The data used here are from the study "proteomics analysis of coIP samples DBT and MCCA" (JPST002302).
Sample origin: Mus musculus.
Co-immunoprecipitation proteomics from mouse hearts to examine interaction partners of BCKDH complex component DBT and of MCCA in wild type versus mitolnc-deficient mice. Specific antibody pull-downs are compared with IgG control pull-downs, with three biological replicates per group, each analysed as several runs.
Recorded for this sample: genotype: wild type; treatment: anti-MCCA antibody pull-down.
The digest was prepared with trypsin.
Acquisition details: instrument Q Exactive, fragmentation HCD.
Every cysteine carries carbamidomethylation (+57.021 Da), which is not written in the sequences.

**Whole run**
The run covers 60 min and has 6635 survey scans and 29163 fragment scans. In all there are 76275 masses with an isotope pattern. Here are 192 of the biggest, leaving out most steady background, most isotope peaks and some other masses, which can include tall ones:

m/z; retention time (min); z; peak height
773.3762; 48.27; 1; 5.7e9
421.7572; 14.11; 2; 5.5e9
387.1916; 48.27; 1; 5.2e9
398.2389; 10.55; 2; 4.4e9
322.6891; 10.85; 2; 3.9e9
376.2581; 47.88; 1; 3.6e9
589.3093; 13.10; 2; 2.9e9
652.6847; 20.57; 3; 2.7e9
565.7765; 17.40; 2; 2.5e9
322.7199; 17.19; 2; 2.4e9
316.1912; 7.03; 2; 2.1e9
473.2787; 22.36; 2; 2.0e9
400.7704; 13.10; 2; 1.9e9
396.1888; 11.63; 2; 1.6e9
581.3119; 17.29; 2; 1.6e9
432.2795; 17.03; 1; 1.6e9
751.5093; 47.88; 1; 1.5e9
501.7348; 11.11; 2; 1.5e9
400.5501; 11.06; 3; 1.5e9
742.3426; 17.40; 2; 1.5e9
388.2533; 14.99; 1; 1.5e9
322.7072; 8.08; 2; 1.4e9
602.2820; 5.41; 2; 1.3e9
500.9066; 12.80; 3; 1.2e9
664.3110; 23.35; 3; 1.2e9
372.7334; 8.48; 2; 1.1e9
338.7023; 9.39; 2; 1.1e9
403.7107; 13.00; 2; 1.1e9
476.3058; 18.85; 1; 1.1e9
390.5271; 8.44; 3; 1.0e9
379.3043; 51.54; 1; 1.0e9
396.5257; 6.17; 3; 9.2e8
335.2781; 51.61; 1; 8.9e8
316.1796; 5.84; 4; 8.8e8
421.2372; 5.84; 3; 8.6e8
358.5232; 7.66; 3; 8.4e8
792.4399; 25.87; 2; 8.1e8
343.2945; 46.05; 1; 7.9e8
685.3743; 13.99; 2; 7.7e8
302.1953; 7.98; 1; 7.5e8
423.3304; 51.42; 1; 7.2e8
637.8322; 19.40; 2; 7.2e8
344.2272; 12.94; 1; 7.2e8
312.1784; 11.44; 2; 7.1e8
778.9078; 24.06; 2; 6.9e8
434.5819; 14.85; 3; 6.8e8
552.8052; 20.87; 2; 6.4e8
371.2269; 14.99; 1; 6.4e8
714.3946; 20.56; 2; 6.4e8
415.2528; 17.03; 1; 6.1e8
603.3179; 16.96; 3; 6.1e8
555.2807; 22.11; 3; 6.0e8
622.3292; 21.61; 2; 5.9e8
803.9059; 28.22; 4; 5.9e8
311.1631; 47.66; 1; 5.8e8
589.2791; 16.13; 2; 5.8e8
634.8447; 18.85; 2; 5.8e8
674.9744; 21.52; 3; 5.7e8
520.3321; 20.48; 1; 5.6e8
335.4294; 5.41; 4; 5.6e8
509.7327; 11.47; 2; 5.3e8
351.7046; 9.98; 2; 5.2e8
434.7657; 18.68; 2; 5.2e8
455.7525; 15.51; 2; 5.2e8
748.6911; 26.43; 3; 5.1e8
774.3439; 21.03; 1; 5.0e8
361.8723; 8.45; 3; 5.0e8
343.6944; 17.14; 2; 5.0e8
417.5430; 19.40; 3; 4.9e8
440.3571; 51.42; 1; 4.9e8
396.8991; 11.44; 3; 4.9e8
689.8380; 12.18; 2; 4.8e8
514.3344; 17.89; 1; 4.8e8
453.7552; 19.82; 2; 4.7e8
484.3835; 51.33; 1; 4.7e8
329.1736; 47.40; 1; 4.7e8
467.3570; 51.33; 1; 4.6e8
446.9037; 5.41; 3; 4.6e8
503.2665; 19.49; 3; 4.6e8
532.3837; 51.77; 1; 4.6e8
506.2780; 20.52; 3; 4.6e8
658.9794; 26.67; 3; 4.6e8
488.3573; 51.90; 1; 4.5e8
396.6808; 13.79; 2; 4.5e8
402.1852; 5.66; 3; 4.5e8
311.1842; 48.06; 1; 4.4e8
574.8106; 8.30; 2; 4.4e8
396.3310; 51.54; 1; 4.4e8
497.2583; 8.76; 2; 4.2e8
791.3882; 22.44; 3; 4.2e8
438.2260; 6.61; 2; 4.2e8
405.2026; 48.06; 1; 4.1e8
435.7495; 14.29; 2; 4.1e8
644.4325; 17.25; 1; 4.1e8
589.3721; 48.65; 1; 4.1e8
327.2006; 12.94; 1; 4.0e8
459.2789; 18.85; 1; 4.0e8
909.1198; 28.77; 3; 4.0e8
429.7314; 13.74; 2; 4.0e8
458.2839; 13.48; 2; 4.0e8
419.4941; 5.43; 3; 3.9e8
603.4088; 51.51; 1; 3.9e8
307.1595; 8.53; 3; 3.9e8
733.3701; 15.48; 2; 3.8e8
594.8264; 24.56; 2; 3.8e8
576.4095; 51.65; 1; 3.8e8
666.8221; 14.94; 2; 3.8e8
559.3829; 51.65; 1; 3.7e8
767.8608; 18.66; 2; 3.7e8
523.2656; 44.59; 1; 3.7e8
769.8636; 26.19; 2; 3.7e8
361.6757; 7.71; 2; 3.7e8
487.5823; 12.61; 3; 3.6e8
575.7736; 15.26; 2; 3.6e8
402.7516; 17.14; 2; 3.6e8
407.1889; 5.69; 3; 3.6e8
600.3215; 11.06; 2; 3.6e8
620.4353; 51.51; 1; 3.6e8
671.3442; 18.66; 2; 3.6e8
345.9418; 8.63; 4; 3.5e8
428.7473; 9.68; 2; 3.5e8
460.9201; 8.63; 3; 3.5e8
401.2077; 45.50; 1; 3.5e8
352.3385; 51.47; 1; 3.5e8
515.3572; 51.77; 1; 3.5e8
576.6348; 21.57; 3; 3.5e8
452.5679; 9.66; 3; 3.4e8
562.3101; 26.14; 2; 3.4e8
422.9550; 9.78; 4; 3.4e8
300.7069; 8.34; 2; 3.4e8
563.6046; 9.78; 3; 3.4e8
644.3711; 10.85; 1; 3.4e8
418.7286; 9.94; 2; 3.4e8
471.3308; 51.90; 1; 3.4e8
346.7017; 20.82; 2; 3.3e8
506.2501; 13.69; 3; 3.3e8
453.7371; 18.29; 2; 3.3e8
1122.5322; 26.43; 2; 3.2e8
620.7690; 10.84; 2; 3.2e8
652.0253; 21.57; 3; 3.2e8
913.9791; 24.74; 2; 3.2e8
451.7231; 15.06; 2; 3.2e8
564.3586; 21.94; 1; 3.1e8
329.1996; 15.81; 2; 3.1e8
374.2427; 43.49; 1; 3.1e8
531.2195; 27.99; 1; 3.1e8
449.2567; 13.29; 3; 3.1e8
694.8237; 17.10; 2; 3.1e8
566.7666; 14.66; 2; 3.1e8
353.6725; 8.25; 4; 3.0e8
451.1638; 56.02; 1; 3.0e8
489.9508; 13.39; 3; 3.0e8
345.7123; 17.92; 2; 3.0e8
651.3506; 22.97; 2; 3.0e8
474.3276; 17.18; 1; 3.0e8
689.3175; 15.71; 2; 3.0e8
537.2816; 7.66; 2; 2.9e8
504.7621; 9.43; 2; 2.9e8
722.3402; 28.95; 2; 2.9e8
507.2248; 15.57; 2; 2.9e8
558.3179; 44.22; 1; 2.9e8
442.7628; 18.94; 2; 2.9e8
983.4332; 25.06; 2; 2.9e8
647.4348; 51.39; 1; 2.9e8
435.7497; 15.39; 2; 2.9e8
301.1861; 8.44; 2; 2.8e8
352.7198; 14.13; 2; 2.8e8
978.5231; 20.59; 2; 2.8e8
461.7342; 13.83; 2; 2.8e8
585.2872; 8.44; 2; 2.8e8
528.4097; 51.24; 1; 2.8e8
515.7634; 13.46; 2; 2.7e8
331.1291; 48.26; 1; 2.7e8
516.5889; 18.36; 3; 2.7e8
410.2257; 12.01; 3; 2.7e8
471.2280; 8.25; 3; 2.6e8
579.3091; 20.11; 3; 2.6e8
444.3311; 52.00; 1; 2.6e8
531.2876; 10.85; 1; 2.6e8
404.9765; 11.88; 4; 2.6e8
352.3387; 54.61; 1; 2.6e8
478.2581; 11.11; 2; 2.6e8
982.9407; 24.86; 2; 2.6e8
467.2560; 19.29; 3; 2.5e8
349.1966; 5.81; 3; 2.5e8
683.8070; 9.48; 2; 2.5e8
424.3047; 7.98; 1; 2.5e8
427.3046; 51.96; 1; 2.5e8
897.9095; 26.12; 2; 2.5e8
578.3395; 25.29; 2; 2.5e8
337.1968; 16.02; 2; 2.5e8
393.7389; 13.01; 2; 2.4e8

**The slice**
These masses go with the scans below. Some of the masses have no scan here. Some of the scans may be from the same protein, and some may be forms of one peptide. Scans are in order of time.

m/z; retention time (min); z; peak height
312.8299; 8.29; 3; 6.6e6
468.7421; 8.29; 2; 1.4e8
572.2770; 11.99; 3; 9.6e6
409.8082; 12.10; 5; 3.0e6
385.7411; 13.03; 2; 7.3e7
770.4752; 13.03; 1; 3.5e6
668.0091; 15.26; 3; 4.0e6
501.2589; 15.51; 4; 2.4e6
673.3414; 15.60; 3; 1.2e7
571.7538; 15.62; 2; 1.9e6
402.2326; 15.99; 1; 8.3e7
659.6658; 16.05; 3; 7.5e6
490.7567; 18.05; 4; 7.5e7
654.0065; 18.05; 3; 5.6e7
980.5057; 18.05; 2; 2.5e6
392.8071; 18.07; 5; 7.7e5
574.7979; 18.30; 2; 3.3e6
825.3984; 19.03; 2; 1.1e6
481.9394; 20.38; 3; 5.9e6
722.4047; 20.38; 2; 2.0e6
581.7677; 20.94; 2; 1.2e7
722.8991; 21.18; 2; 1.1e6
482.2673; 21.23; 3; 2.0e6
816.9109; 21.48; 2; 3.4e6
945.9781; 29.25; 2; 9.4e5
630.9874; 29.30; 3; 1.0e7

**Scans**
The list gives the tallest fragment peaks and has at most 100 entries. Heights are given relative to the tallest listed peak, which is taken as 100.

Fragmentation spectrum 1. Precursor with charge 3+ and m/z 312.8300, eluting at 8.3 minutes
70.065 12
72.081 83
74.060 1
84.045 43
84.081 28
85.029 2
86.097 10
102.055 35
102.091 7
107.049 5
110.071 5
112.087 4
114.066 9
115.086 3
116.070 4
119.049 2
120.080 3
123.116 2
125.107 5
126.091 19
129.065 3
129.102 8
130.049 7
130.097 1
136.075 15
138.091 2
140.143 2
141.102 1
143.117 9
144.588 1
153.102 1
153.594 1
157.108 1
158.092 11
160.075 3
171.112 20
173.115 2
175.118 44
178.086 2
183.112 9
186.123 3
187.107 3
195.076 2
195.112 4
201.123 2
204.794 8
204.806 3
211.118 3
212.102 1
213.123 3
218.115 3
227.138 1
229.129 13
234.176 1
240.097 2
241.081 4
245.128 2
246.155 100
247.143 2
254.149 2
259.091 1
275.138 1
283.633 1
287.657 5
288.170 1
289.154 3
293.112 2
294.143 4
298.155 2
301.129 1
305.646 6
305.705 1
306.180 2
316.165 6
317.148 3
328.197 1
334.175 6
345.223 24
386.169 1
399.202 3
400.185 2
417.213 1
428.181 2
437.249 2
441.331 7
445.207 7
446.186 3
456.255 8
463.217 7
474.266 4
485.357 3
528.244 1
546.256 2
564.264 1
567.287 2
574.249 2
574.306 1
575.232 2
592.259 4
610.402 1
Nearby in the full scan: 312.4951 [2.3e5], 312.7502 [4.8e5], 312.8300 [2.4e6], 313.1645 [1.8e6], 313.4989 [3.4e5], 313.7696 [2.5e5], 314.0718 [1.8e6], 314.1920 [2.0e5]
ID: (+42.01)-KYEEVAR
Confidence: highly likely
Source protein: Tropomyosin alpha-1 chain (Tpm1, P58771) (or a close relative)
Annotated peaks: 72.081 -> V immonium; 84.045 -> E-H2O immonium; 84.081 -> K-NH3 immonium; 102.055 -> E immonium; 112.087 -> R-NH3 immonium; 136.075 -> Y immonium; 143.117 -> a1+; 157.108 -> y1-H2O+; 158.092 -> y1-NH3+; 171.112 -> b1+; 173.115 -> y3++; 175.118 -> y1+; 229.129 -> y2-NH3+; 241.081 -> internal EE-H2O; 246.155 -> y2+; 259.091 -> internal EE; 293.112 -> internal YE; 306.180 -> a2+; 316.165 -> b2-H2O+; 317.148 -> b2-NH3+; 328.197 -> y3-NH3+; 334.175 -> b2+; 345.223 -> y3+; 445.207 -> b3-H2O+; 446.186 -> b3-NH3+; 456.255 -> y4-H2O+; 463.217 -> b3+; 474.266 -> y4+; 564.264 -> a4+; 574.249 -> b4-H2O+; 575.232 -> b4-NH3+; 592.259 -> b4+

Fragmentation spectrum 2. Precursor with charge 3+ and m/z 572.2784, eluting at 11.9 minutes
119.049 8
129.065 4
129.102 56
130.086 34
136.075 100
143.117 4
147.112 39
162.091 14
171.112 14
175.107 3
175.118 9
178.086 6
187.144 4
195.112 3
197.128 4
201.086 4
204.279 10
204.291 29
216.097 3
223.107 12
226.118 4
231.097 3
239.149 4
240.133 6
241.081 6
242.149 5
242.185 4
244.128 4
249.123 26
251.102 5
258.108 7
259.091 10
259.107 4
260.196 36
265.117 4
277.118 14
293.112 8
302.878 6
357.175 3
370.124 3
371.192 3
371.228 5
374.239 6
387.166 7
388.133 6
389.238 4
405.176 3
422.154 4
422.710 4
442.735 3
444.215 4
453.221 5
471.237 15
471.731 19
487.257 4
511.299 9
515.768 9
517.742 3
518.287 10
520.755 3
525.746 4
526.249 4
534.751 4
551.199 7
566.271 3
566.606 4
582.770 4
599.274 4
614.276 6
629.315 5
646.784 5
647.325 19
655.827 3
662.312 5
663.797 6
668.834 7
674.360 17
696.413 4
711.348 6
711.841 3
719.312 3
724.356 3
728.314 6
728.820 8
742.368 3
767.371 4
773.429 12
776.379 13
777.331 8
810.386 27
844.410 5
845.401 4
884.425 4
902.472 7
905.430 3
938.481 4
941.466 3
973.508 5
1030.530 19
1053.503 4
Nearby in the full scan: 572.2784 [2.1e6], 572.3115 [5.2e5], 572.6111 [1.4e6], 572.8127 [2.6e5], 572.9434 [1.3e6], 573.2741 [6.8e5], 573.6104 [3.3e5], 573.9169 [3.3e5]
ID: (+26.02)-YSQKEDKYEEEIK
Confidence: about even
Source protein: Tropomyosin alpha-1 chain (Tpm1, P58771) (or a close relative), if the peptide is right
Annotated peaks: 129.102 -> y1-H2O+; 130.086 -> y1-NH3+; 136.075 -> Y immonium; 147.112 -> y1+; 162.091 -> a1+; 216.097 -> internal SQ; 231.097 -> internal EE-CO; 241.081 -> internal EE-H2O; 242.185 -> y2-H2O+; 244.128 -> internal DK; 249.123 -> a2+; 259.091 -> internal EE; 259.107 -> b2-H2O+; 260.196 -> y2+; 265.117 -> internal YE-CO; 277.118 -> b2+; 293.112 -> internal YE; 370.124 -> internal EEE-H2O; 371.228 -> y3-H2O+; 387.166 -> b3-H2O+; 388.133 -> internal EEE; 389.238 -> y3+; 405.176 -> b3+; 422.154 -> internal YEE; 444.215 -> b7-H2O++; 453.221 -> b7++; 525.746 -> b8-H2O++; 526.249 -> b8-H2O++ isotope; 534.751 -> b8++; 551.199 -> internal YEEE; 566.271 -> p-H2O+++; 566.606 -> p-NH3+++; 582.770 -> y9-H2O++; 599.274 -> b9++; 629.315 -> y5-H2O+; 647.325 -> y5+; 655.827 -> y10++; 662.312 -> b5+; 663.797 -> b10++; 711.348 -> y11-NH3++; 719.312 -> b11-H2O++; 728.314 -> b11++; 728.820 -> b11++ isotope; 810.386 -> y6+; 905.430 -> b7+; 938.481 -> y7+; 1053.503 -> y8+

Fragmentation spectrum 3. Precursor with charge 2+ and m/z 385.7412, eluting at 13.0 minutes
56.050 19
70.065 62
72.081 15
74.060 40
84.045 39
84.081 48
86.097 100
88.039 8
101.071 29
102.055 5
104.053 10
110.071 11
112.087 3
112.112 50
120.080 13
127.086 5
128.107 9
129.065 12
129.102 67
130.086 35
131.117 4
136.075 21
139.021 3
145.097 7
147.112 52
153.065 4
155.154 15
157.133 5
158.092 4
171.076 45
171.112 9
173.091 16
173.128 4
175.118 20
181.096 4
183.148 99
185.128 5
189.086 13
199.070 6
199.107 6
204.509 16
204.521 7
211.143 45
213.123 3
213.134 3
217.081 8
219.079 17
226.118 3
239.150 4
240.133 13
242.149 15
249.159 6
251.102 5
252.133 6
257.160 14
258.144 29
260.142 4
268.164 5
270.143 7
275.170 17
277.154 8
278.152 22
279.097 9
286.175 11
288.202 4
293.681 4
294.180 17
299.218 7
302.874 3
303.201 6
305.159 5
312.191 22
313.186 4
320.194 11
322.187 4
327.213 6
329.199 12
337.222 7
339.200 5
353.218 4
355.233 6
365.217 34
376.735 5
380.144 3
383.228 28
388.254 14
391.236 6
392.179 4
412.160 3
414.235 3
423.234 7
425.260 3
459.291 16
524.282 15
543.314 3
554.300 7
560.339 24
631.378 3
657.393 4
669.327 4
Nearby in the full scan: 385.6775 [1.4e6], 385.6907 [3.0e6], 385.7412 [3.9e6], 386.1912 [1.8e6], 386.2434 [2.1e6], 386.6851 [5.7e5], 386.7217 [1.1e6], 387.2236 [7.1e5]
ID: (+26.02)-LATALQK
Confidence: highly likely
Source protein: Tropomyosin alpha-1 chain (Tpm1, P58771) (or a close relative)
Annotated peaks: 74.060 -> T immonium; 84.045 -> Q-NH3 immonium; 84.081 -> K-NH3 immonium; 86.097 -> L/I immonium; 101.071 -> Q immonium; 112.112 -> a1+; 129.102 -> y1-H2O+; 130.086 -> y1-NH3+; 147.112 -> y1+; 183.148 -> a2+; 211.143 -> b2+; 257.160 -> y2-H2O+; 258.144 -> y2-NH3+; 268.164 -> internal TAL-H2O; 275.170 -> y2+; 286.175 -> internal TAL; 294.180 -> b3-H2O+; 312.191 -> b3+; 313.186 -> internal ALQ; 355.233 -> a4+; 365.217 -> b4-H2O+; 376.735 -> p-H2O++; 383.228 -> b4+; 388.254 -> y3+; 414.235 -> internal TALQ; 459.291 -> y4+; 543.314 -> y5-NH3+; 560.339 -> y5+; 631.378 -> y6+

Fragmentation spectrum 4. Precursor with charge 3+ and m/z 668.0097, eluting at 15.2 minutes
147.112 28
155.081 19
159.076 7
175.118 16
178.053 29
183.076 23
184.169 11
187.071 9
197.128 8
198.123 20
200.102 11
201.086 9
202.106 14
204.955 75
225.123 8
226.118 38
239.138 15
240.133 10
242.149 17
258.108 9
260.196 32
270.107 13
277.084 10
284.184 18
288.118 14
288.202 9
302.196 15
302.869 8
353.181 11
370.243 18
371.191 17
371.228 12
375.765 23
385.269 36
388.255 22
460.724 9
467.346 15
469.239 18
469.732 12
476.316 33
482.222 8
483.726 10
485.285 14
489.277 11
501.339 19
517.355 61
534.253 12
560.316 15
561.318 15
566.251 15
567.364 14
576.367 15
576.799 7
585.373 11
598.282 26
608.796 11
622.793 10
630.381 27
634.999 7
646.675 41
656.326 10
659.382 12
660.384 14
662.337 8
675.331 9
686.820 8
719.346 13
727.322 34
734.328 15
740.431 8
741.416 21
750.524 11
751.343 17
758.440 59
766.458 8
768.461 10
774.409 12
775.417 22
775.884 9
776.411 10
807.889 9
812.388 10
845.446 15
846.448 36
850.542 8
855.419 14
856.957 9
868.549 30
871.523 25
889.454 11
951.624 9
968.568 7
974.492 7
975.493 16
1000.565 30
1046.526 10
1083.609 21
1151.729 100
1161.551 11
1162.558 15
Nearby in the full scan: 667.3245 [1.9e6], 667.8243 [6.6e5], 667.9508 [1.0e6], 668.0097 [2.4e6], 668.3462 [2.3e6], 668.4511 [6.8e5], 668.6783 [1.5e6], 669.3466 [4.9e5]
ID: (+26.02)-AQKDEEKM(+15.99)EIQEIQLK
Confidence: highly likely
Source protein: Tropomyosin alpha-1 chain (Tpm1, P58771)
Annotated peaks: 147.112 -> y1+; 198.123 -> a2+; 226.118 -> b2+; 260.196 -> y2+; 353.181 -> internal EIQ-H2O; 370.243 -> y3-H2O+; 371.191 -> internal EIQ; 371.228 -> y3-NH3+; 388.255 -> y3+; 469.239 -> b4+; 501.339 -> y4+; 566.251 -> b9++; 598.282 -> b5+; 622.793 -> b10++; 630.381 -> y5+; 646.675 -> p-CH4SO+++; 662.337 -> p-NH3+++; 686.820 -> b11++; 727.322 -> b6+; 740.431 -> y6-H2O+; 741.416 -> y6-NH3+; 751.343 -> b12++; 758.440 -> y6+; 807.889 -> b13++; 855.419 -> b7+; 871.523 -> y7+; 1000.565 -> y8+; 1083.609 -> y9-CH4SO+

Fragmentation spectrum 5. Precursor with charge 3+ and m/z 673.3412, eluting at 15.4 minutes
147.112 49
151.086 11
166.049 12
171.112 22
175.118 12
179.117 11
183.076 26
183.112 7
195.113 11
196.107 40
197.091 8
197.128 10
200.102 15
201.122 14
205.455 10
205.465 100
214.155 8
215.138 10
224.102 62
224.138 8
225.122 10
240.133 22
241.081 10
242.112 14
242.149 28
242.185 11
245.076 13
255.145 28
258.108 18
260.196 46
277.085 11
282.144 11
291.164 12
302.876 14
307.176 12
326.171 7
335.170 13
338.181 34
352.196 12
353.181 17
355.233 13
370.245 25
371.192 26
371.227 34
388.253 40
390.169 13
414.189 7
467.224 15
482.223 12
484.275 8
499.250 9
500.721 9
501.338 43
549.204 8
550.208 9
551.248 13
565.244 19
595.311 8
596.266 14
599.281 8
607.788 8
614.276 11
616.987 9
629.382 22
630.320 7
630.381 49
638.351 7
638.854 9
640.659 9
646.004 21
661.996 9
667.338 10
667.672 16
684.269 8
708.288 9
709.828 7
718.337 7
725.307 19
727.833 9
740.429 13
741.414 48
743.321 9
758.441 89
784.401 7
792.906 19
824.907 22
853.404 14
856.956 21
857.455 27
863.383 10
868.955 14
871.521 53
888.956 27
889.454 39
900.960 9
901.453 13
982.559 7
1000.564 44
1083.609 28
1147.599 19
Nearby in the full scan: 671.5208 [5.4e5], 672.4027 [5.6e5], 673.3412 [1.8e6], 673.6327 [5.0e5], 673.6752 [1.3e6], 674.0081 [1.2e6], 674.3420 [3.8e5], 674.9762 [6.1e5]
Relative to scan 4, this peptide measures about 15.99 Da heavier. The peaks in common include that scan's y1+, y2+, y3+, y4+, y5+, y6+, y7+ and y8+. Shifted by that mass: scan 4's b2+ to 242.112, b5+ to 614.276, b6+ to 743.321.
ID: (+42.01)-AQKDEEKM(+15.99)EIQEIQLK
Confidence: highly likely
Source protein: Tropomyosin alpha-1 chain (Tpm1, P58771)
Annotated peaks: 147.112 -> y1+; 214.155 -> internal IQ-CO; 224.102 -> b2-H2O+; 242.112 -> b2+; 242.149 -> internal IQ; 242.185 -> y2-H2O+; 245.076 -> internal DE; 258.108 -> internal QE; 260.196 -> y2+; 277.085 -> internal M(+15.99)E; 352.196 -> b3-H2O+; 353.181 -> b3-NH3+; 355.233 -> internal IQL; 370.245 -> y3-H2O+; 371.192 -> internal EIQ; 371.227 -> y3-NH3+; 388.253 -> y3+; 390.169 -> internal M(+15.99)EI; 467.224 -> b4-H2O+; 484.275 -> internal IQEI; 499.250 -> internal QEIQ; 500.721 -> b8-H2O++; 501.338 -> y4+; 565.244 -> b9-H2O++; 596.266 -> b5-H2O+; 614.276 -> b5+; 630.381 -> y5+; 638.351 -> y10++; 638.854 -> y10++ isotope; 667.338 -> p-H2O+++; 667.672 -> p-H2O+++ isotope; 725.307 -> b6-H2O+; 740.429 -> y6-H2O+; 741.414 -> y6-NH3+; 743.321 -> b6+; 758.441 -> y6+; 792.906 -> y13-CH4SO++; 824.907 -> y13++; 853.404 -> b7-H2O+; 856.956 -> y14-CH4SO++; 857.455 -> y14-CH4SO++ isotope; 871.521 -> y7+; 888.956 -> y14++; 889.454 -> y14++ isotope; 982.559 -> y8-H2O+; 1000.564 -> y8+; 1083.609 -> y9-CH4SO+; 1147.599 -> y9+

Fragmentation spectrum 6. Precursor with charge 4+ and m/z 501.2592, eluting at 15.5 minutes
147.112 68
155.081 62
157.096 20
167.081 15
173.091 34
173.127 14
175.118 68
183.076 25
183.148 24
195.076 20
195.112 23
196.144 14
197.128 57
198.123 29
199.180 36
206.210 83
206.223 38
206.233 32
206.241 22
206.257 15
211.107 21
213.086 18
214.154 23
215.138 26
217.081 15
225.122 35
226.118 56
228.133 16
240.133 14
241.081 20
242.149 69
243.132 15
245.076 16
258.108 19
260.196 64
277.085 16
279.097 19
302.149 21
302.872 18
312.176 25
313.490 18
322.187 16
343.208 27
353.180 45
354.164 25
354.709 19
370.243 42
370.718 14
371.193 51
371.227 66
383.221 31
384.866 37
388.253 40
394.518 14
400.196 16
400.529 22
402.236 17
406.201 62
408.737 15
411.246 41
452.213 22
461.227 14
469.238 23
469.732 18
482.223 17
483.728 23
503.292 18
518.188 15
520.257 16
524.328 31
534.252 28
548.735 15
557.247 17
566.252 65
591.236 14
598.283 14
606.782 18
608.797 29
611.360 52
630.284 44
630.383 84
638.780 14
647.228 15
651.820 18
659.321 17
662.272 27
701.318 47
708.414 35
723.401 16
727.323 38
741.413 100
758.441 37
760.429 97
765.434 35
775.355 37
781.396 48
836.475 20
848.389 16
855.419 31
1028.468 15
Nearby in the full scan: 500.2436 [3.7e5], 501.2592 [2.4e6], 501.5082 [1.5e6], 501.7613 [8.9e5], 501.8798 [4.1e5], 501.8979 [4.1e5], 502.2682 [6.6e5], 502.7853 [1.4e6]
The same neutral mass as scan 4, at another charge and at about the same time. Shared peaks include scan 4's b6+, b7+, b9++, y1+, y2+, y3+, y5+ and y6+.
ID: (+26.02)-AQKDEEKM(+15.99)EIQEIQLK
Confidence: highly likely
Source protein: Tropomyosin alpha-1 chain (Tpm1, P58771)
Annotated peaks: 147.112 -> y1+; 198.123 -> a2+; 226.118 -> b2+; 260.196 -> y2+; 353.180 -> internal EIQ-H2O; 370.243 -> y3-H2O+; 370.718 -> y6-H2O++; 371.193 -> internal EIQ; 371.227 -> y3-NH3+; 388.253 -> y3+; 452.213 -> b4-NH3+; 469.238 -> b4+; 557.247 -> b9-H2O++; 566.252 -> b9++; 598.283 -> b5+; 630.383 -> y5+; 727.323 -> b6+; 741.413 -> y6-NH3+; 758.441 -> y6+; 855.419 -> b7+

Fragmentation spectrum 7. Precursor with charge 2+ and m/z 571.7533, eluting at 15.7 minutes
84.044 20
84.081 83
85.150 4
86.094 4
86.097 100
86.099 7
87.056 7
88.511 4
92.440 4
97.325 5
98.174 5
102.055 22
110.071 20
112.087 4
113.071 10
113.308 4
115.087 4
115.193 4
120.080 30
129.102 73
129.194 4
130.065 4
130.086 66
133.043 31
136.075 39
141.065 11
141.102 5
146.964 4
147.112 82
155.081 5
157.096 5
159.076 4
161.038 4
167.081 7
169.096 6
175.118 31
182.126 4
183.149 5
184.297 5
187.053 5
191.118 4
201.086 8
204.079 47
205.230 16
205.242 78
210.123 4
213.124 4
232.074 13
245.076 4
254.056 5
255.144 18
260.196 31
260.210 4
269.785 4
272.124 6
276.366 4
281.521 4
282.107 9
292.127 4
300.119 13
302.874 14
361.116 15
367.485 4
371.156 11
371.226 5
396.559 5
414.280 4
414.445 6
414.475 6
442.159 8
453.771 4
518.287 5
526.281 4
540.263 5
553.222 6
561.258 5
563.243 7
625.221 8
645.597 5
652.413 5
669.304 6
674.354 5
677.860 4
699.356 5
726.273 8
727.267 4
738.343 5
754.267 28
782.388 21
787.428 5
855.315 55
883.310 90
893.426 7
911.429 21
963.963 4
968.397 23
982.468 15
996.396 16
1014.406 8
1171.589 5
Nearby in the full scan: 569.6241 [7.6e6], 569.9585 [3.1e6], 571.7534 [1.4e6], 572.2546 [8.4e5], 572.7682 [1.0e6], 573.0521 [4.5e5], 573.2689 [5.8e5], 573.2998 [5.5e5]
ID: CAELEEELK with a sodium ion in place of a proton (+21.982 Da); the site is not settled
Confidence: highly likely
Source protein: Tropomyosin alpha-1 chain (Tpm1, P58771)
Annotated peaks: 84.044 -> E-H2O immonium; 84.081 -> K-NH3 immonium; 86.097 -> L/I immonium; 102.055 -> E immonium; 129.102 -> y1-H2O+; 130.086 -> y1-NH3+; 133.043 -> a1+; 147.112 -> y1+; 201.086 -> internal AE; 204.079 -> a2+; 232.074 -> b2+; 260.196 -> y2+; 361.116 -> b3+; 371.226 -> y3-H2O+; 563.243 -> p-NH3++; 625.221 -> b5+; 669.304 -> y5+; 726.273 -> a6+; 754.267 -> b6+; 782.388 -> y6+; 855.315 -> a7+; 883.310 -> b7+; 893.426 -> y7-H2O+; 911.429 -> y7+; 968.397 -> a8+; 982.468 -> y8+; 996.396 -> b8+

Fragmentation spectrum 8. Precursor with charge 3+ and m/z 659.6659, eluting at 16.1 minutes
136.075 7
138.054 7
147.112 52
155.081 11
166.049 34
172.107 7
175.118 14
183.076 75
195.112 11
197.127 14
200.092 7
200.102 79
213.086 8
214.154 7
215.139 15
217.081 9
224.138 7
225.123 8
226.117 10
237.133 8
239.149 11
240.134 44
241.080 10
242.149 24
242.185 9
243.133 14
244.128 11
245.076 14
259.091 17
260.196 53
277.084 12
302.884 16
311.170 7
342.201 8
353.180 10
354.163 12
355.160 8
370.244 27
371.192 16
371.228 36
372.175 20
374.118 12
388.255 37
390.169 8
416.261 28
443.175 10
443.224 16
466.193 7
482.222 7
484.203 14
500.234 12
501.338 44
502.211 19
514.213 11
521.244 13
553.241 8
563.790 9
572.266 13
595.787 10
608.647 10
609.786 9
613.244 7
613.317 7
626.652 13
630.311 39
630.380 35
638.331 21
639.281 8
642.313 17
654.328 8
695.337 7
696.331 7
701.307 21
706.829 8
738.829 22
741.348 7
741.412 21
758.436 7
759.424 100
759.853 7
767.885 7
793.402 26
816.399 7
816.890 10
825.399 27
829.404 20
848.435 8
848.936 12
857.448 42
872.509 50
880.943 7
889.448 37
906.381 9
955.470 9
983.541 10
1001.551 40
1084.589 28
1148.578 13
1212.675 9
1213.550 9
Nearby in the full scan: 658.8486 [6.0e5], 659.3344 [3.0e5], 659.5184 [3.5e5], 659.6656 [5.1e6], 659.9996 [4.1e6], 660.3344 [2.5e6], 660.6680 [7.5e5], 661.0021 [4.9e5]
Against scan 4, this peptide measures about 25.03 Da lighter. The peaks in common include scan 4's y1+, y2+, y3+, y4+ and y5+. Shifted by that mass, divided by the ion's charge: scan 4's b12++ to 738.829.
ID: AQKDEEKM(+15.99)EIQ(+0.98)EIQLK
Confidence: almost certain
Source protein: Tropomyosin alpha-1 chain (Tpm1, P58771)
Annotated peaks: 147.112 -> y1+; 172.107 -> a2+; 183.076 -> b2-NH3+; 200.102 -> b2+; 214.154 -> internal IQ-CO; 215.139 -> internal EI-CO; 217.081 -> internal DE-CO; 225.123 -> internal EI-H2O; 241.080 -> internal EE-H2O; 242.149 -> internal IQ; 242.185 -> y2-H2O+; 243.133 -> internal EI; 244.128 -> internal KD; 245.076 -> internal DE; 259.091 -> internal EE; 260.196 -> y2+; 277.084 -> internal M(+15.99)E; 311.170 -> b3-NH3+; 353.180 -> internal EIQ-H2O; 354.163 -> internal EIQ(+0.98)-H2O; 370.244 -> y3-H2O+; 371.192 -> internal EIQ; 371.228 -> y3-NH3+; 372.175 -> internal EIQ(+0.98); 374.118 -> internal DEE; 388.255 -> y3+; 390.169 -> internal M(+15.99)EI; 443.224 -> b4+; 500.234 -> internal Q(+0.98)EIQ; 501.338 -> y4+; 502.211 -> internal KDEE; 553.241 -> b9++; 572.266 -> b5+; 609.786 -> b10++; 630.380 -> y5+; 638.331 -> p-CH4SO+++; 701.307 -> b6+; 738.829 -> b12++; 741.412 -> y6-H2O+; 759.424 -> y6+; 767.885 -> y12++; 793.402 -> y13-CH4SO++; 816.399 -> y13-H2O++; 816.890 -> y13-NH3++; 825.399 -> y13++; 829.404 -> b7+; 857.448 -> y14-CH4SO++; 872.509 -> y7+; 889.448 -> y14++; 983.541 -> y8-H2O+; 1001.551 -> y8+; 1084.589 -> y9-CH4SO+; 1148.578 -> y9+; 1212.675 -> y10-CH4SO+

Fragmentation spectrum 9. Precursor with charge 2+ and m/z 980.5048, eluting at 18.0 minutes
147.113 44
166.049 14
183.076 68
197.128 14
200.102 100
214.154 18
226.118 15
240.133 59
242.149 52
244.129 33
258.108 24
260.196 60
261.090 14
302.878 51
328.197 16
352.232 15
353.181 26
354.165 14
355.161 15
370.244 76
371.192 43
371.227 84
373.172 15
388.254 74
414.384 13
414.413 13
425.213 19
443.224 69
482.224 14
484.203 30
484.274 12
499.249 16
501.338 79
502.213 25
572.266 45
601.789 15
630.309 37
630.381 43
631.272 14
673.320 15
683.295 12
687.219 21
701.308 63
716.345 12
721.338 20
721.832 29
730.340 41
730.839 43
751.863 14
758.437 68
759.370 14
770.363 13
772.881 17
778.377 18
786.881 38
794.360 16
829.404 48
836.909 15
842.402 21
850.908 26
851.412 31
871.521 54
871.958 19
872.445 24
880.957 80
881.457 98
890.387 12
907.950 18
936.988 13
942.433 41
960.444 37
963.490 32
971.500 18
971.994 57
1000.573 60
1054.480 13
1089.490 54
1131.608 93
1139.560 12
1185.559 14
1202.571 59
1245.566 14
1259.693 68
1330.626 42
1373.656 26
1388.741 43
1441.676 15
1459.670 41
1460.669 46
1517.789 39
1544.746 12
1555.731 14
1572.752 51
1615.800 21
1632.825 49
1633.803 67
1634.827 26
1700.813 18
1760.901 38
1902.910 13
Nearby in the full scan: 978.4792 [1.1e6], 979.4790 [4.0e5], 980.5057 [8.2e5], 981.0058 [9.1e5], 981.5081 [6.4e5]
Against scan 8, this peptide measures about 16.98 Da lighter. Recurring here: scan 8's b5+, b6+, b7+, y1+, y2+, y3+, y4+ and y5+. Shifted by that mass, divided by the ion's charge: scan 8's b12++ to 730.340, y9+ to 1131.608, y14++ to 880.957.
ID: AQKDEEKMEIQEIQLK
Confidence: almost certain
Source protein: Tropomyosin alpha-1 chain (Tpm1, P58771)
Annotated peaks: 147.113 -> y1+; 183.076 -> b2-NH3+; 200.102 -> b2+; 214.154 -> internal IQ-CO; 242.149 -> internal IQ; 244.129 -> internal KD; 258.108 -> internal QE; 260.196 -> y2+; 261.090 -> internal ME; 328.197 -> b3+; 353.181 -> internal EIQ-H2O; 355.161 -> internal KDE-H2O; 370.244 -> y3-H2O+; 371.192 -> internal EIQ; 371.227 -> y3-NH3+; 373.172 -> internal KDE; 388.254 -> y3+; 425.213 -> b4-H2O+; 443.224 -> b4+; 484.274 -> internal IQEI; 499.249 -> internal QEIQ; 501.338 -> y4+; 502.213 -> internal KDEE; 572.266 -> b5+; 601.789 -> b10++; 630.381 -> y5+; 683.295 -> b6-H2O+; 701.308 -> b6+; 721.338 -> b12-H2O++; 721.832 -> b12-NH3++; 730.340 -> b12++; 730.839 -> b12++ isotope; 758.437 -> y6+; 786.881 -> b13++; 829.404 -> b7+; 842.402 -> b14-NH3++; 850.908 -> b14++; 851.412 -> b14++ isotope; 871.521 -> y7+; 871.958 -> y14-H2O++; 872.445 -> y14-NH3++; 880.957 -> y14++; 881.457 -> y14++ isotope; 942.433 -> b8-H2O+; 960.444 -> b8+; 971.500 -> p-H2O++; 971.994 -> p-NH3++; 1000.573 -> y8+; 1089.490 -> b9+; 1131.608 -> y9+; 1202.571 -> b10+; 1259.693 -> y10+; 1330.626 -> b11+; 1388.741 -> y11+; 1459.670 -> b12+; 1460.669 -> b12+ isotope; 1517.789 -> y12+; 1555.731 -> b13-NH3+; 1572.752 -> b13+; 1632.825 -> y13+; 1700.813 -> b14+; 1760.901 -> y14+

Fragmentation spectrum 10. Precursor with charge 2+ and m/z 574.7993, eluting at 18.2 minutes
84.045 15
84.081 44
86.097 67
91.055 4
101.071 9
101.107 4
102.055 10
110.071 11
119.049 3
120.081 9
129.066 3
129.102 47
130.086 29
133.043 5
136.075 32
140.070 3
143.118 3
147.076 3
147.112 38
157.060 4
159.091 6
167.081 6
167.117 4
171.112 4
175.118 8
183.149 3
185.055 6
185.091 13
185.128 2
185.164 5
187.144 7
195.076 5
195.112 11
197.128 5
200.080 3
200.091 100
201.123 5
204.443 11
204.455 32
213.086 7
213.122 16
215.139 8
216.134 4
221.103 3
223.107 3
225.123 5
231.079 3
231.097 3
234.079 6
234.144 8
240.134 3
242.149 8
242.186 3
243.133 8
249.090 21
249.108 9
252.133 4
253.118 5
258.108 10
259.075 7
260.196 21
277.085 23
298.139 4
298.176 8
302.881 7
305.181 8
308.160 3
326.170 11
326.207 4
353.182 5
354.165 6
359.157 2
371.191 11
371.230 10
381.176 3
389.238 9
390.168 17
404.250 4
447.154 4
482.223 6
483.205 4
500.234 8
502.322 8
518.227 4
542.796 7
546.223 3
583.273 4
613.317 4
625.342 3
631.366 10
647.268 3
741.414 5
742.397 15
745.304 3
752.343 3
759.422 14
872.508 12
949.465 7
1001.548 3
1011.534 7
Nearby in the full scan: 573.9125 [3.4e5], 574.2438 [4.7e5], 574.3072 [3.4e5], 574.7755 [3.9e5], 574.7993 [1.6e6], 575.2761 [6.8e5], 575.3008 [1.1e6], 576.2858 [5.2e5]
ID: M(+15.99)ELQEIQ(+0.98)LK
Confidence: about even
Lower-ranked matches: M(+15.99)EIQEIQ(+0.98)LK, about even
Source protein: Tropomyosin alpha-1 chain (Tpm1, P58771) (or a close relative)
Annotated peaks for the first candidate: 84.045 -> E-H2O immonium; 84.081 -> K-NH3 immonium; 86.097 -> L/I immonium; 101.071 -> Q immonium; 101.107 -> K immonium; 102.055 -> E immonium; 129.102 -> y1-H2O+; 130.086 -> y1-NH3+; 147.112 -> y1+; 213.086 -> b2-CH4SO+; 242.186 -> y2-H2O+; 249.090 -> a2+; 259.075 -> b2-H2O+; 260.196 -> y2+; 277.085 -> b2+; 326.170 -> b3-CH4SO+; 353.182 -> internal ELQ-H2O; 371.191 -> internal ELQ; 371.230 -> y3-H2O+; 389.238 -> y3+; 390.168 -> b3+; 500.234 -> internal ELQE; 502.322 -> y4+; 518.227 -> b4+; 542.796 -> p-CH4SO++; 583.273 -> b5-CH4SO+; 631.366 -> y5+; 647.268 -> b5+; 741.414 -> y6-H2O+; 742.397 -> y6-NH3+; 759.422 -> y6+; 872.508 -> y7+; 1001.548 -> y8+

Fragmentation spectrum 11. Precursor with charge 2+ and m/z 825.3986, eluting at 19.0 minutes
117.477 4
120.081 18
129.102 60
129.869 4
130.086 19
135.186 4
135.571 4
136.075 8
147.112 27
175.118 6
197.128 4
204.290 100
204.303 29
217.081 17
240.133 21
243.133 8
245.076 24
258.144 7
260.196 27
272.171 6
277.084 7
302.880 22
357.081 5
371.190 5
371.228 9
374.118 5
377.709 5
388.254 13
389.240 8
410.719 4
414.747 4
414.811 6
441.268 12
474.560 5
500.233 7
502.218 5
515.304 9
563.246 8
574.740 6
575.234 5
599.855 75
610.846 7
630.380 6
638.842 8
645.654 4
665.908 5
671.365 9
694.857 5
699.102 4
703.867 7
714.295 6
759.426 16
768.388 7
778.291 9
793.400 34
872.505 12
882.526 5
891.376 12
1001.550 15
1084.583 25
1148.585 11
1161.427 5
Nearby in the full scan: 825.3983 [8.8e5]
ID: DEEKM(+15.99)ELQ(+0.98)EIQLK
Confidence: about even
Lower-ranked matches: DEEKM(+15.99)EIQ(+0.98)EIQLK, about even
Source protein: Tropomyosin alpha-1 chain (Tpm1, P58771) (or a close relative)
Annotated peaks for the first candidate: 129.102 -> y1-H2O+; 130.086 -> y1-NH3+; 147.112 -> y1+; 217.081 -> a2+; 245.076 -> b2+; 260.196 -> y2+; 371.190 -> internal EIQ; 371.228 -> y3-NH3+; 374.118 -> b3+; 388.254 -> y3+; 500.233 -> internal Q(+0.98)EIQ; 502.218 -> b4+; 575.234 -> b9++; 630.380 -> y5+; 638.842 -> y10++; 694.857 -> y11-NH3++; 714.295 -> b6-CH4SO+; 759.426 -> y6+; 778.291 -> b6+; 793.400 -> p-CH4SO++; 872.505 -> y7+; 891.376 -> b7+; 1001.550 -> y8+; 1084.583 -> y9-CH4SO+; 1148.585 -> y9+

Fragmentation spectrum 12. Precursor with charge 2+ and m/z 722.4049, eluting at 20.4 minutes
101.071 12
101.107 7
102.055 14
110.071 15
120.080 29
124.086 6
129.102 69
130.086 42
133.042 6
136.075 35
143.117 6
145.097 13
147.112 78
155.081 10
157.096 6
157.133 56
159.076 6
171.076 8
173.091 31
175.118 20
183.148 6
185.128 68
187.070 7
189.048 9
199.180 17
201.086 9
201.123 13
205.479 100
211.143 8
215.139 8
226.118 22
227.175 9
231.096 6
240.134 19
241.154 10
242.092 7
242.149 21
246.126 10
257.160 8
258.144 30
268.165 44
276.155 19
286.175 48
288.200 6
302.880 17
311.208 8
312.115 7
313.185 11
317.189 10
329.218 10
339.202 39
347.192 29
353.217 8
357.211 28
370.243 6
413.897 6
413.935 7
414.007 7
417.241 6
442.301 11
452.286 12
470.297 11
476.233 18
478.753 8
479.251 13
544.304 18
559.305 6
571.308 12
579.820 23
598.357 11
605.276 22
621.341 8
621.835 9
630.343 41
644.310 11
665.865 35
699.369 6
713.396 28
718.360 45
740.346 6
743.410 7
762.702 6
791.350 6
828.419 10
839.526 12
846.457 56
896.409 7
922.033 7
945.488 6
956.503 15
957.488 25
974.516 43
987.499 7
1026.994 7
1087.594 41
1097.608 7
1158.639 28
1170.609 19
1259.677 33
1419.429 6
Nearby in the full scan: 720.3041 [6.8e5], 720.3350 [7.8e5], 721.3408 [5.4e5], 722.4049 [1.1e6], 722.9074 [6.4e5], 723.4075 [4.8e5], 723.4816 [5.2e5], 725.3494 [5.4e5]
ID: LATALQKLEEAEK
Confidence: almost certain
Source protein: Tropomyosin alpha-1 chain (Tpm1, P58771) (or a close relative)
Annotated peaks: 101.071 -> Q immonium; 101.107 -> K immonium; 102.055 -> E immonium; 129.102 -> y1-H2O+; 130.086 -> y1-NH3+; 145.097 -> internal AT-CO; 147.112 -> y1+; 155.081 -> internal AT-H2O; 157.133 -> a2+; 173.091 -> internal AT; 185.128 -> b2+; 201.086 -> internal EA; 242.149 -> internal LQ; 257.160 -> internal QK; 258.144 -> y2-H2O+; 268.165 -> b3-H2O+; 276.155 -> y2+; 286.175 -> b3+; 313.185 -> internal ALQ; 329.218 -> a4+; 339.202 -> b4-H2O+; 347.192 -> y3+; 357.211 -> b4+; 370.243 -> internal LQK; 442.301 -> a5+; 452.286 -> b5-H2O+; 470.297 -> b5+; 476.233 -> y4+; 478.753 -> y8-H2O++; 479.251 -> y8-NH3++; 544.304 -> y9++; 571.308 -> y10-NH3++; 579.820 -> y10++; 598.357 -> b6+; 605.276 -> y5+; 621.341 -> y11-H2O++; 621.835 -> y11-NH3++; 630.343 -> y11++; 665.865 -> y12++; 713.396 -> p-H2O++; 718.360 -> y6+; 839.526 -> b8+; 846.457 -> y7+; 956.503 -> y8-H2O+; 957.488 -> y8-NH3+; 974.516 -> y8+; 1087.594 -> y9+; 1097.608 -> b10+; 1158.639 -> y10+; 1259.677 -> y11+

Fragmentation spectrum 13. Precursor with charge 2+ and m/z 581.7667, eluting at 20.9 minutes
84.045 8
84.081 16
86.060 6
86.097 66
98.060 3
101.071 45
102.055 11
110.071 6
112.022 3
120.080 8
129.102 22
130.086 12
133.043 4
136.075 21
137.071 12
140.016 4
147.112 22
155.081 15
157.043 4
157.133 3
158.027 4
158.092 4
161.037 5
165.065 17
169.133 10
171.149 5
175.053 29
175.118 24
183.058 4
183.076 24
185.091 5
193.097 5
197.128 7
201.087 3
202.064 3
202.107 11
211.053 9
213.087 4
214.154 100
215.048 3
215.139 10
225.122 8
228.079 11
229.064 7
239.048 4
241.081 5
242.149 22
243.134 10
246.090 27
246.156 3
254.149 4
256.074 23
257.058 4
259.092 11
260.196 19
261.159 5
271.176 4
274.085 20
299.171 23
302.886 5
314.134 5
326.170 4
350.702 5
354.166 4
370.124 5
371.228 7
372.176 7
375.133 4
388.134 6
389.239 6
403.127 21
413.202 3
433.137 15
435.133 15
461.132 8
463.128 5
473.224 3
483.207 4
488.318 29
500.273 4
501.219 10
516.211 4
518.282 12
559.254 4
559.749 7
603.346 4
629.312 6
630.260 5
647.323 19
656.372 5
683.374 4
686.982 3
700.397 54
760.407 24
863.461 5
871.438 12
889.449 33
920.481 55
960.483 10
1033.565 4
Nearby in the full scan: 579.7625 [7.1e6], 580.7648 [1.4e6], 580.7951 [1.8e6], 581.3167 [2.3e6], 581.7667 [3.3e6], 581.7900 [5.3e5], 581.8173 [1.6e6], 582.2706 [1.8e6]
ID: (+42.01)-CAELEEELK
Confidence: highly likely
Source protein: Tropomyosin alpha-1 chain (Tpm1, P58771)
Annotated peaks: 84.045 -> E-H2O immonium; 84.081 -> K-NH3 immonium; 86.097 -> L/I immonium; 102.055 -> E immonium; 129.102 -> y1-H2O+; 130.086 -> y1-NH3+; 133.043 -> C(cam) immonium; 147.112 -> y1+; 175.053 -> a1+; 246.090 -> a2+; 256.074 -> b2-H2O+; 260.196 -> y2+; 274.085 -> b2+; 354.166 -> internal ELE-H2O; 370.124 -> internal EEE-H2O; 371.228 -> y3-H2O+; 372.176 -> internal ELE; 375.133 -> a3+; 388.134 -> internal EEE; 389.239 -> y3+; 403.127 -> b3+; 500.273 -> y4-H2O+; 501.219 -> internal ELEE; 516.211 -> b4+; 518.282 -> y4+; 629.312 -> y5-H2O+; 647.323 -> y5+; 760.407 -> y6+; 871.438 -> y7-H2O+; 889.449 -> y7+; 960.483 -> y8+

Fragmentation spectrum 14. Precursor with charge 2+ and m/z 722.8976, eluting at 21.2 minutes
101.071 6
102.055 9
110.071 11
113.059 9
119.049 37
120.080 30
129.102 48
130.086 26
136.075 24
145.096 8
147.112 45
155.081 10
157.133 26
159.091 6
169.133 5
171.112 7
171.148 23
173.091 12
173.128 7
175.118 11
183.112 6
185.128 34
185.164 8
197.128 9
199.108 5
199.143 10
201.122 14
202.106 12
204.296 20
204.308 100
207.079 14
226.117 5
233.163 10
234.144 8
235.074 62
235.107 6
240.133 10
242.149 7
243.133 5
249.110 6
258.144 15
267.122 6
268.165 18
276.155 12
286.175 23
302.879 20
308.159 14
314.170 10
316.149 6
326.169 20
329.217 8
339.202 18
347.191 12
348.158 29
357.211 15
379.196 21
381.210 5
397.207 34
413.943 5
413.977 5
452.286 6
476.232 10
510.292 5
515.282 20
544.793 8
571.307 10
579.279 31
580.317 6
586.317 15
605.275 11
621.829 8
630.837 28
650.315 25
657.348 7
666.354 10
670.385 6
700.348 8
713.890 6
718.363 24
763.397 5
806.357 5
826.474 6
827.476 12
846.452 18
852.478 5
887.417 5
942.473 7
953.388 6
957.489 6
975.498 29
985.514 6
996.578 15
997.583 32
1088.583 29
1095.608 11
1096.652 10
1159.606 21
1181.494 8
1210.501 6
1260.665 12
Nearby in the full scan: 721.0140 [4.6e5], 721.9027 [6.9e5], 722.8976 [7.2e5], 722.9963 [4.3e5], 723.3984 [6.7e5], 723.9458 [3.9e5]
Compared with scan 12, the neutral mass is about 0.99 Da heavier. The peaks in common include that scan's b4+, y1+, y2+, y3+, y4+, y5+, y6+ and y7+. Shifted by that mass, divided by the ion's charge: scan 12's y8+ to 975.498, y9+ to 1088.583, y9++ to 544.793, y10+ to 1159.606, y10++ to 580.317.
ID: LATALQ(+0.98)KLEEAEK
Confidence: almost certain
Source protein: Tropomyosin alpha-1 chain (Tpm1, P58771) (or a close relative)
Annotated peaks: 102.055 -> E immonium; 129.102 -> y1-H2O+; 130.086 -> y1-NH3+; 147.112 -> y1+; 157.133 -> a2+; 185.128 -> b2+; 258.144 -> y2-H2O+; 268.165 -> b3-H2O+; 276.155 -> y2+; 286.175 -> b3+; 314.170 -> internal ALQ(+0.98); 329.217 -> a4+; 339.202 -> b4-H2O+; 347.191 -> y3+; 357.211 -> b4+; 452.286 -> b5-H2O+; 476.232 -> y4+; 544.793 -> y9++; 571.307 -> y10-H2O++; 580.317 -> y10++; 605.275 -> y5+; 621.829 -> y11-H2O++; 630.837 -> y11++; 657.348 -> y12-H2O++; 666.354 -> y12++; 700.348 -> y6-H2O+; 713.890 -> p-H2O++; 718.363 -> y6+; 846.452 -> y7+; 957.489 -> y8-H2O+; 975.498 -> y8+; 1088.583 -> y9+; 1159.606 -> y10+; 1260.665 -> y11+

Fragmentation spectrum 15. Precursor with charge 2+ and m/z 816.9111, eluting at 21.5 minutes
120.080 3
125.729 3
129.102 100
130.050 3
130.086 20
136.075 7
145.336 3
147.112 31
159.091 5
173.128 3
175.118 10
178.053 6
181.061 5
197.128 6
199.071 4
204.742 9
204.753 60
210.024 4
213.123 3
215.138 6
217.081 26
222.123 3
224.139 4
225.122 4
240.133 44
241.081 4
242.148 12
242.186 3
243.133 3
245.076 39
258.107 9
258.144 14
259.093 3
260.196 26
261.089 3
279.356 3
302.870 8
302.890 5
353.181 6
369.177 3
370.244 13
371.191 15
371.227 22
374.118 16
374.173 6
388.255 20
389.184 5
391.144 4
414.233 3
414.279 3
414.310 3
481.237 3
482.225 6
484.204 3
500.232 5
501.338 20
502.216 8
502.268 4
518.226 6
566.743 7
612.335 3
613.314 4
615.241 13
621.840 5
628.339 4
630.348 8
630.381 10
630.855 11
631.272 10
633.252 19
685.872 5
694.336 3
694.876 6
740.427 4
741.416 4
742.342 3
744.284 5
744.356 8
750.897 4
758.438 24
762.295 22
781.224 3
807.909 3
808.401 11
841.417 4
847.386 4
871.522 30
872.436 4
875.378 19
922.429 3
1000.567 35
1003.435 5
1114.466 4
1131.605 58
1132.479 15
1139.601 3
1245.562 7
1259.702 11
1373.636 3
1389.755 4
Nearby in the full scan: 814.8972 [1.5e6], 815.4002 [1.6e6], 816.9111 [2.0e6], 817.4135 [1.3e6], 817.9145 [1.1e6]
ID: DEEKMELQEIQLK
Confidence: about even
Lower-ranked matches: DEEKMEIQEIQLK, about even
Source protein: Tropomyosin alpha-1 chain (Tpm1, P58771) (or a close relative)
Annotated peaks for the first candidate: 129.102 -> y1-H2O+; 130.086 -> y1-NH3+; 147.112 -> y1+; 215.138 -> internal EL-CO; 217.081 -> a2+; 225.122 -> internal EL-H2O; 240.133 -> internal EK-H2O; 241.081 -> internal EE-H2O; 242.148 -> internal LQ; 242.186 -> y2-H2O+; 243.133 -> internal EL; 245.076 -> b2+; 258.107 -> internal QE; 258.144 -> internal EK; 259.093 -> internal EE; 260.196 -> y2+; 261.089 -> internal ME; 353.181 -> internal ELQ-H2O; 370.244 -> y3-H2O+; 371.191 -> internal ELQ; 371.227 -> y3-NH3+; 374.118 -> b3+; 374.173 -> internal MEL; 388.255 -> y3+; 389.184 -> internal EKM; 484.204 -> b4-H2O+; 500.232 -> internal ELQE; 501.338 -> y4+; 502.216 -> b4+; 502.268 -> internal KMEL; 518.226 -> internal EEKM; 566.743 -> b9++; 615.241 -> b5-H2O+; 621.840 -> y10-NH3++; 630.348 -> y10++; 630.381 -> y5+; 630.855 -> y10++ isotope; 633.252 -> b5+; 685.872 -> y11-H2O++; 694.876 -> y11++; 740.427 -> y6-H2O+; 741.416 -> y6-NH3+; 744.284 -> b6-H2O+; 758.438 -> y6+; 762.295 -> b6+; 807.909 -> p-H2O++; 808.401 -> p-NH3++; 847.386 -> a7+; 871.522 -> y7+; 875.378 -> b7+; 1000.567 -> y8+; 1003.435 -> b8+; 1114.466 -> b9-H2O+; 1131.605 -> y9+; 1132.479 -> b9+; 1245.562 -> b10+; 1259.702 -> y10+

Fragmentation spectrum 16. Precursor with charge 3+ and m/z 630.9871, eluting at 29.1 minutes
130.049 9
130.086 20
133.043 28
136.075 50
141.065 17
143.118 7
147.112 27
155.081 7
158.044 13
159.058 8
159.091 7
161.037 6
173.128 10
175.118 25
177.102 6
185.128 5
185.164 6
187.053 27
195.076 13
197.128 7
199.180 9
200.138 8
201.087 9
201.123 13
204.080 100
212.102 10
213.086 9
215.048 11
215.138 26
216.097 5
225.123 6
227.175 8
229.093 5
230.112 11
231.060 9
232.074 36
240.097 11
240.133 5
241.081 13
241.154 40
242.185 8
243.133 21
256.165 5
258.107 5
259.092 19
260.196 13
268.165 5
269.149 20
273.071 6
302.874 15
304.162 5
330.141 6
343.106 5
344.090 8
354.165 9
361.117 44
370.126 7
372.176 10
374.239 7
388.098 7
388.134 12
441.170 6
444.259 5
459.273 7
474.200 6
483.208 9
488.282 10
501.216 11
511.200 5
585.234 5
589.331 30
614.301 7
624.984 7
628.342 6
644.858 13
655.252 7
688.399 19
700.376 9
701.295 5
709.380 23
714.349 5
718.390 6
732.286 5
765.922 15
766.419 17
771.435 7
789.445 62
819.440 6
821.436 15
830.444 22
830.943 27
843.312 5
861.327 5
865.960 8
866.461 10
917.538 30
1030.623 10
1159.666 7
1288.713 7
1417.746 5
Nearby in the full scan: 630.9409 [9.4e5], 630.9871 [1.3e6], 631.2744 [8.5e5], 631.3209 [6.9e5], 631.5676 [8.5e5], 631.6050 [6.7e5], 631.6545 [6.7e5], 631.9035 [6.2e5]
Compared with scan 7, this peptide measures about 748.45 Da heavier. Recurring here: scan 7's b2+, b3+, y1+ and y2+. Shifted by that mass: scan 7's y5+ to 1417.746 (y12+ here).
ID: CAELEEELKTVTNNLK
Confidence: almost certain
Source protein: Tropomyosin alpha-1 chain (Tpm1, P58771)
Annotated peaks: 130.086 -> y1-NH3+; 133.043 -> a1+; 147.112 -> y1+; 173.128 -> internal TV-CO; 201.087 -> internal AE; 201.123 -> internal TV; 204.080 -> a2+; 215.138 -> internal EL-CO; 216.097 -> internal TN; 225.123 -> internal EL-H2O; 229.093 -> internal NN; 232.074 -> b2+; 241.081 -> internal EE-H2O; 242.185 -> y2-H2O+; 243.133 -> internal EL; 259.092 -> internal EE; 260.196 -> y2+; 330.141 -> internal TNN; 343.106 -> b3-H2O+; 354.165 -> internal ELE-H2O; 361.117 -> b3+; 370.126 -> internal EEE-H2O; 372.176 -> internal ELE; 374.239 -> y3+; 388.134 -> internal EEE; 459.273 -> y8++; 474.200 -> b4+; 488.282 -> y4+; 501.216 -> internal ELEE; 585.234 -> b5-H2O+; 589.331 -> y5+; 624.984 -> p-H2O+++; 644.858 -> y11++; 688.399 -> y6+; 700.376 -> y12-H2O++; 709.380 -> y12++; 732.286 -> b6+; 765.922 -> y13++; 766.419 -> y13++ isotope; 771.435 -> y7-H2O+; 789.445 -> y7+; 821.436 -> y14-H2O++; 830.444 -> y14++; 830.943 -> y14++ isotope; 843.312 -> b7-H2O+; 861.327 -> b7+; 865.960 -> y15++; 866.461 -> y15++ isotope; 917.538 -> y8+; 1030.623 -> y9+; 1159.666 -> y10+; 1288.713 -> y11+; 1417.746 -> y12+

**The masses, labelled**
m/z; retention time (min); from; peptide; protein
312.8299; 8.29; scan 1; (+42.01)-KYEEVAR; Tpm1 (or a close relative)
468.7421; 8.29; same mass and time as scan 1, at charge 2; (+42.01)-KYEEVAR; Tpm1 (or a close relative)
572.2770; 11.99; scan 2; (+26.02)-YSQKEDKYEEEIK (uncertain); Tpm1 (or a close relative), if the peptide is right
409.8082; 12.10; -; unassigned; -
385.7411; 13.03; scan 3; (+26.02)-LATALQK; Tpm1 (or a close relative)
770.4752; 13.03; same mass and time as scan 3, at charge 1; (+26.02)-LATALQK; Tpm1 (or a close relative)
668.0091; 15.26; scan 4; (+26.02)-AQKDEEKM(+15.99)EIQEIQLK; Tpm1
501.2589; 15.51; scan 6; (+26.02)-AQKDEEKM(+15.99)EIQEIQLK; Tpm1
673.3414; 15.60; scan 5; (+42.01)-AQKDEEKM(+15.99)EIQEIQLK; Tpm1
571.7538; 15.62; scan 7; CAELEEELK with a sodium ion in place of a proton (+21.982 Da) (unlocalised); Tpm1
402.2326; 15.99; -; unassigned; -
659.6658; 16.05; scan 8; AQKDEEKM(+15.99)EIQ(+0.98)EIQLK; Tpm1
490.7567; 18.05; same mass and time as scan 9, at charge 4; AQKDEEKMEIQEIQLK; Tpm1
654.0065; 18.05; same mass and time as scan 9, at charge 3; AQKDEEKMEIQEIQLK; Tpm1
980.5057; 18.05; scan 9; AQKDEEKMEIQEIQLK; Tpm1
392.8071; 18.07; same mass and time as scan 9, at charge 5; AQKDEEKMEIQEIQLK; Tpm1
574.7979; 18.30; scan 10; M(+15.99)ELQEIQ(+0.98)LK (I or L uncertain); Tpm1 (or a close relative)
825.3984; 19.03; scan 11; DEEKM(+15.99)ELQ(+0.98)EIQLK (I or L uncertain); Tpm1 (or a close relative)
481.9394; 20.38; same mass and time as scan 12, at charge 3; LATALQKLEEAEK; Tpm1 (or a close relative)
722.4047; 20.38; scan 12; LATALQKLEEAEK; Tpm1 (or a close relative)
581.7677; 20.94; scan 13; (+42.01)-CAELEEELK; Tpm1
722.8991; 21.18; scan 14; LATALQ(+0.98)KLEEAEK; Tpm1 (or a close relative)
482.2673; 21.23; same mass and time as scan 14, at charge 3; LATALQ(+0.98)KLEEAEK; Tpm1 (or a close relative)
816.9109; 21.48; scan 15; DEEKMELQEIQLK (I or L uncertain); Tpm1 (or a close relative)
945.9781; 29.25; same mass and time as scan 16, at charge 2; CAELEEELKTVTNNLK; Tpm1
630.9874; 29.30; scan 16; CAELEEELKTVTNNLK; Tpm1

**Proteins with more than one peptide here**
- Scans 1, 3, 4, 5, 6, 7, 8, 9, 10, 11, 12, 13, 14, 15 and 16: 8 peptides of Tropomyosin alpha-1 chain (Tpm1, P58771). These scans cover residues 106-118, 134-149, 161-167 and 190-205 of its 284 residues. 5 of the peptides could also come from a close relative. Scan 2 may belong here too.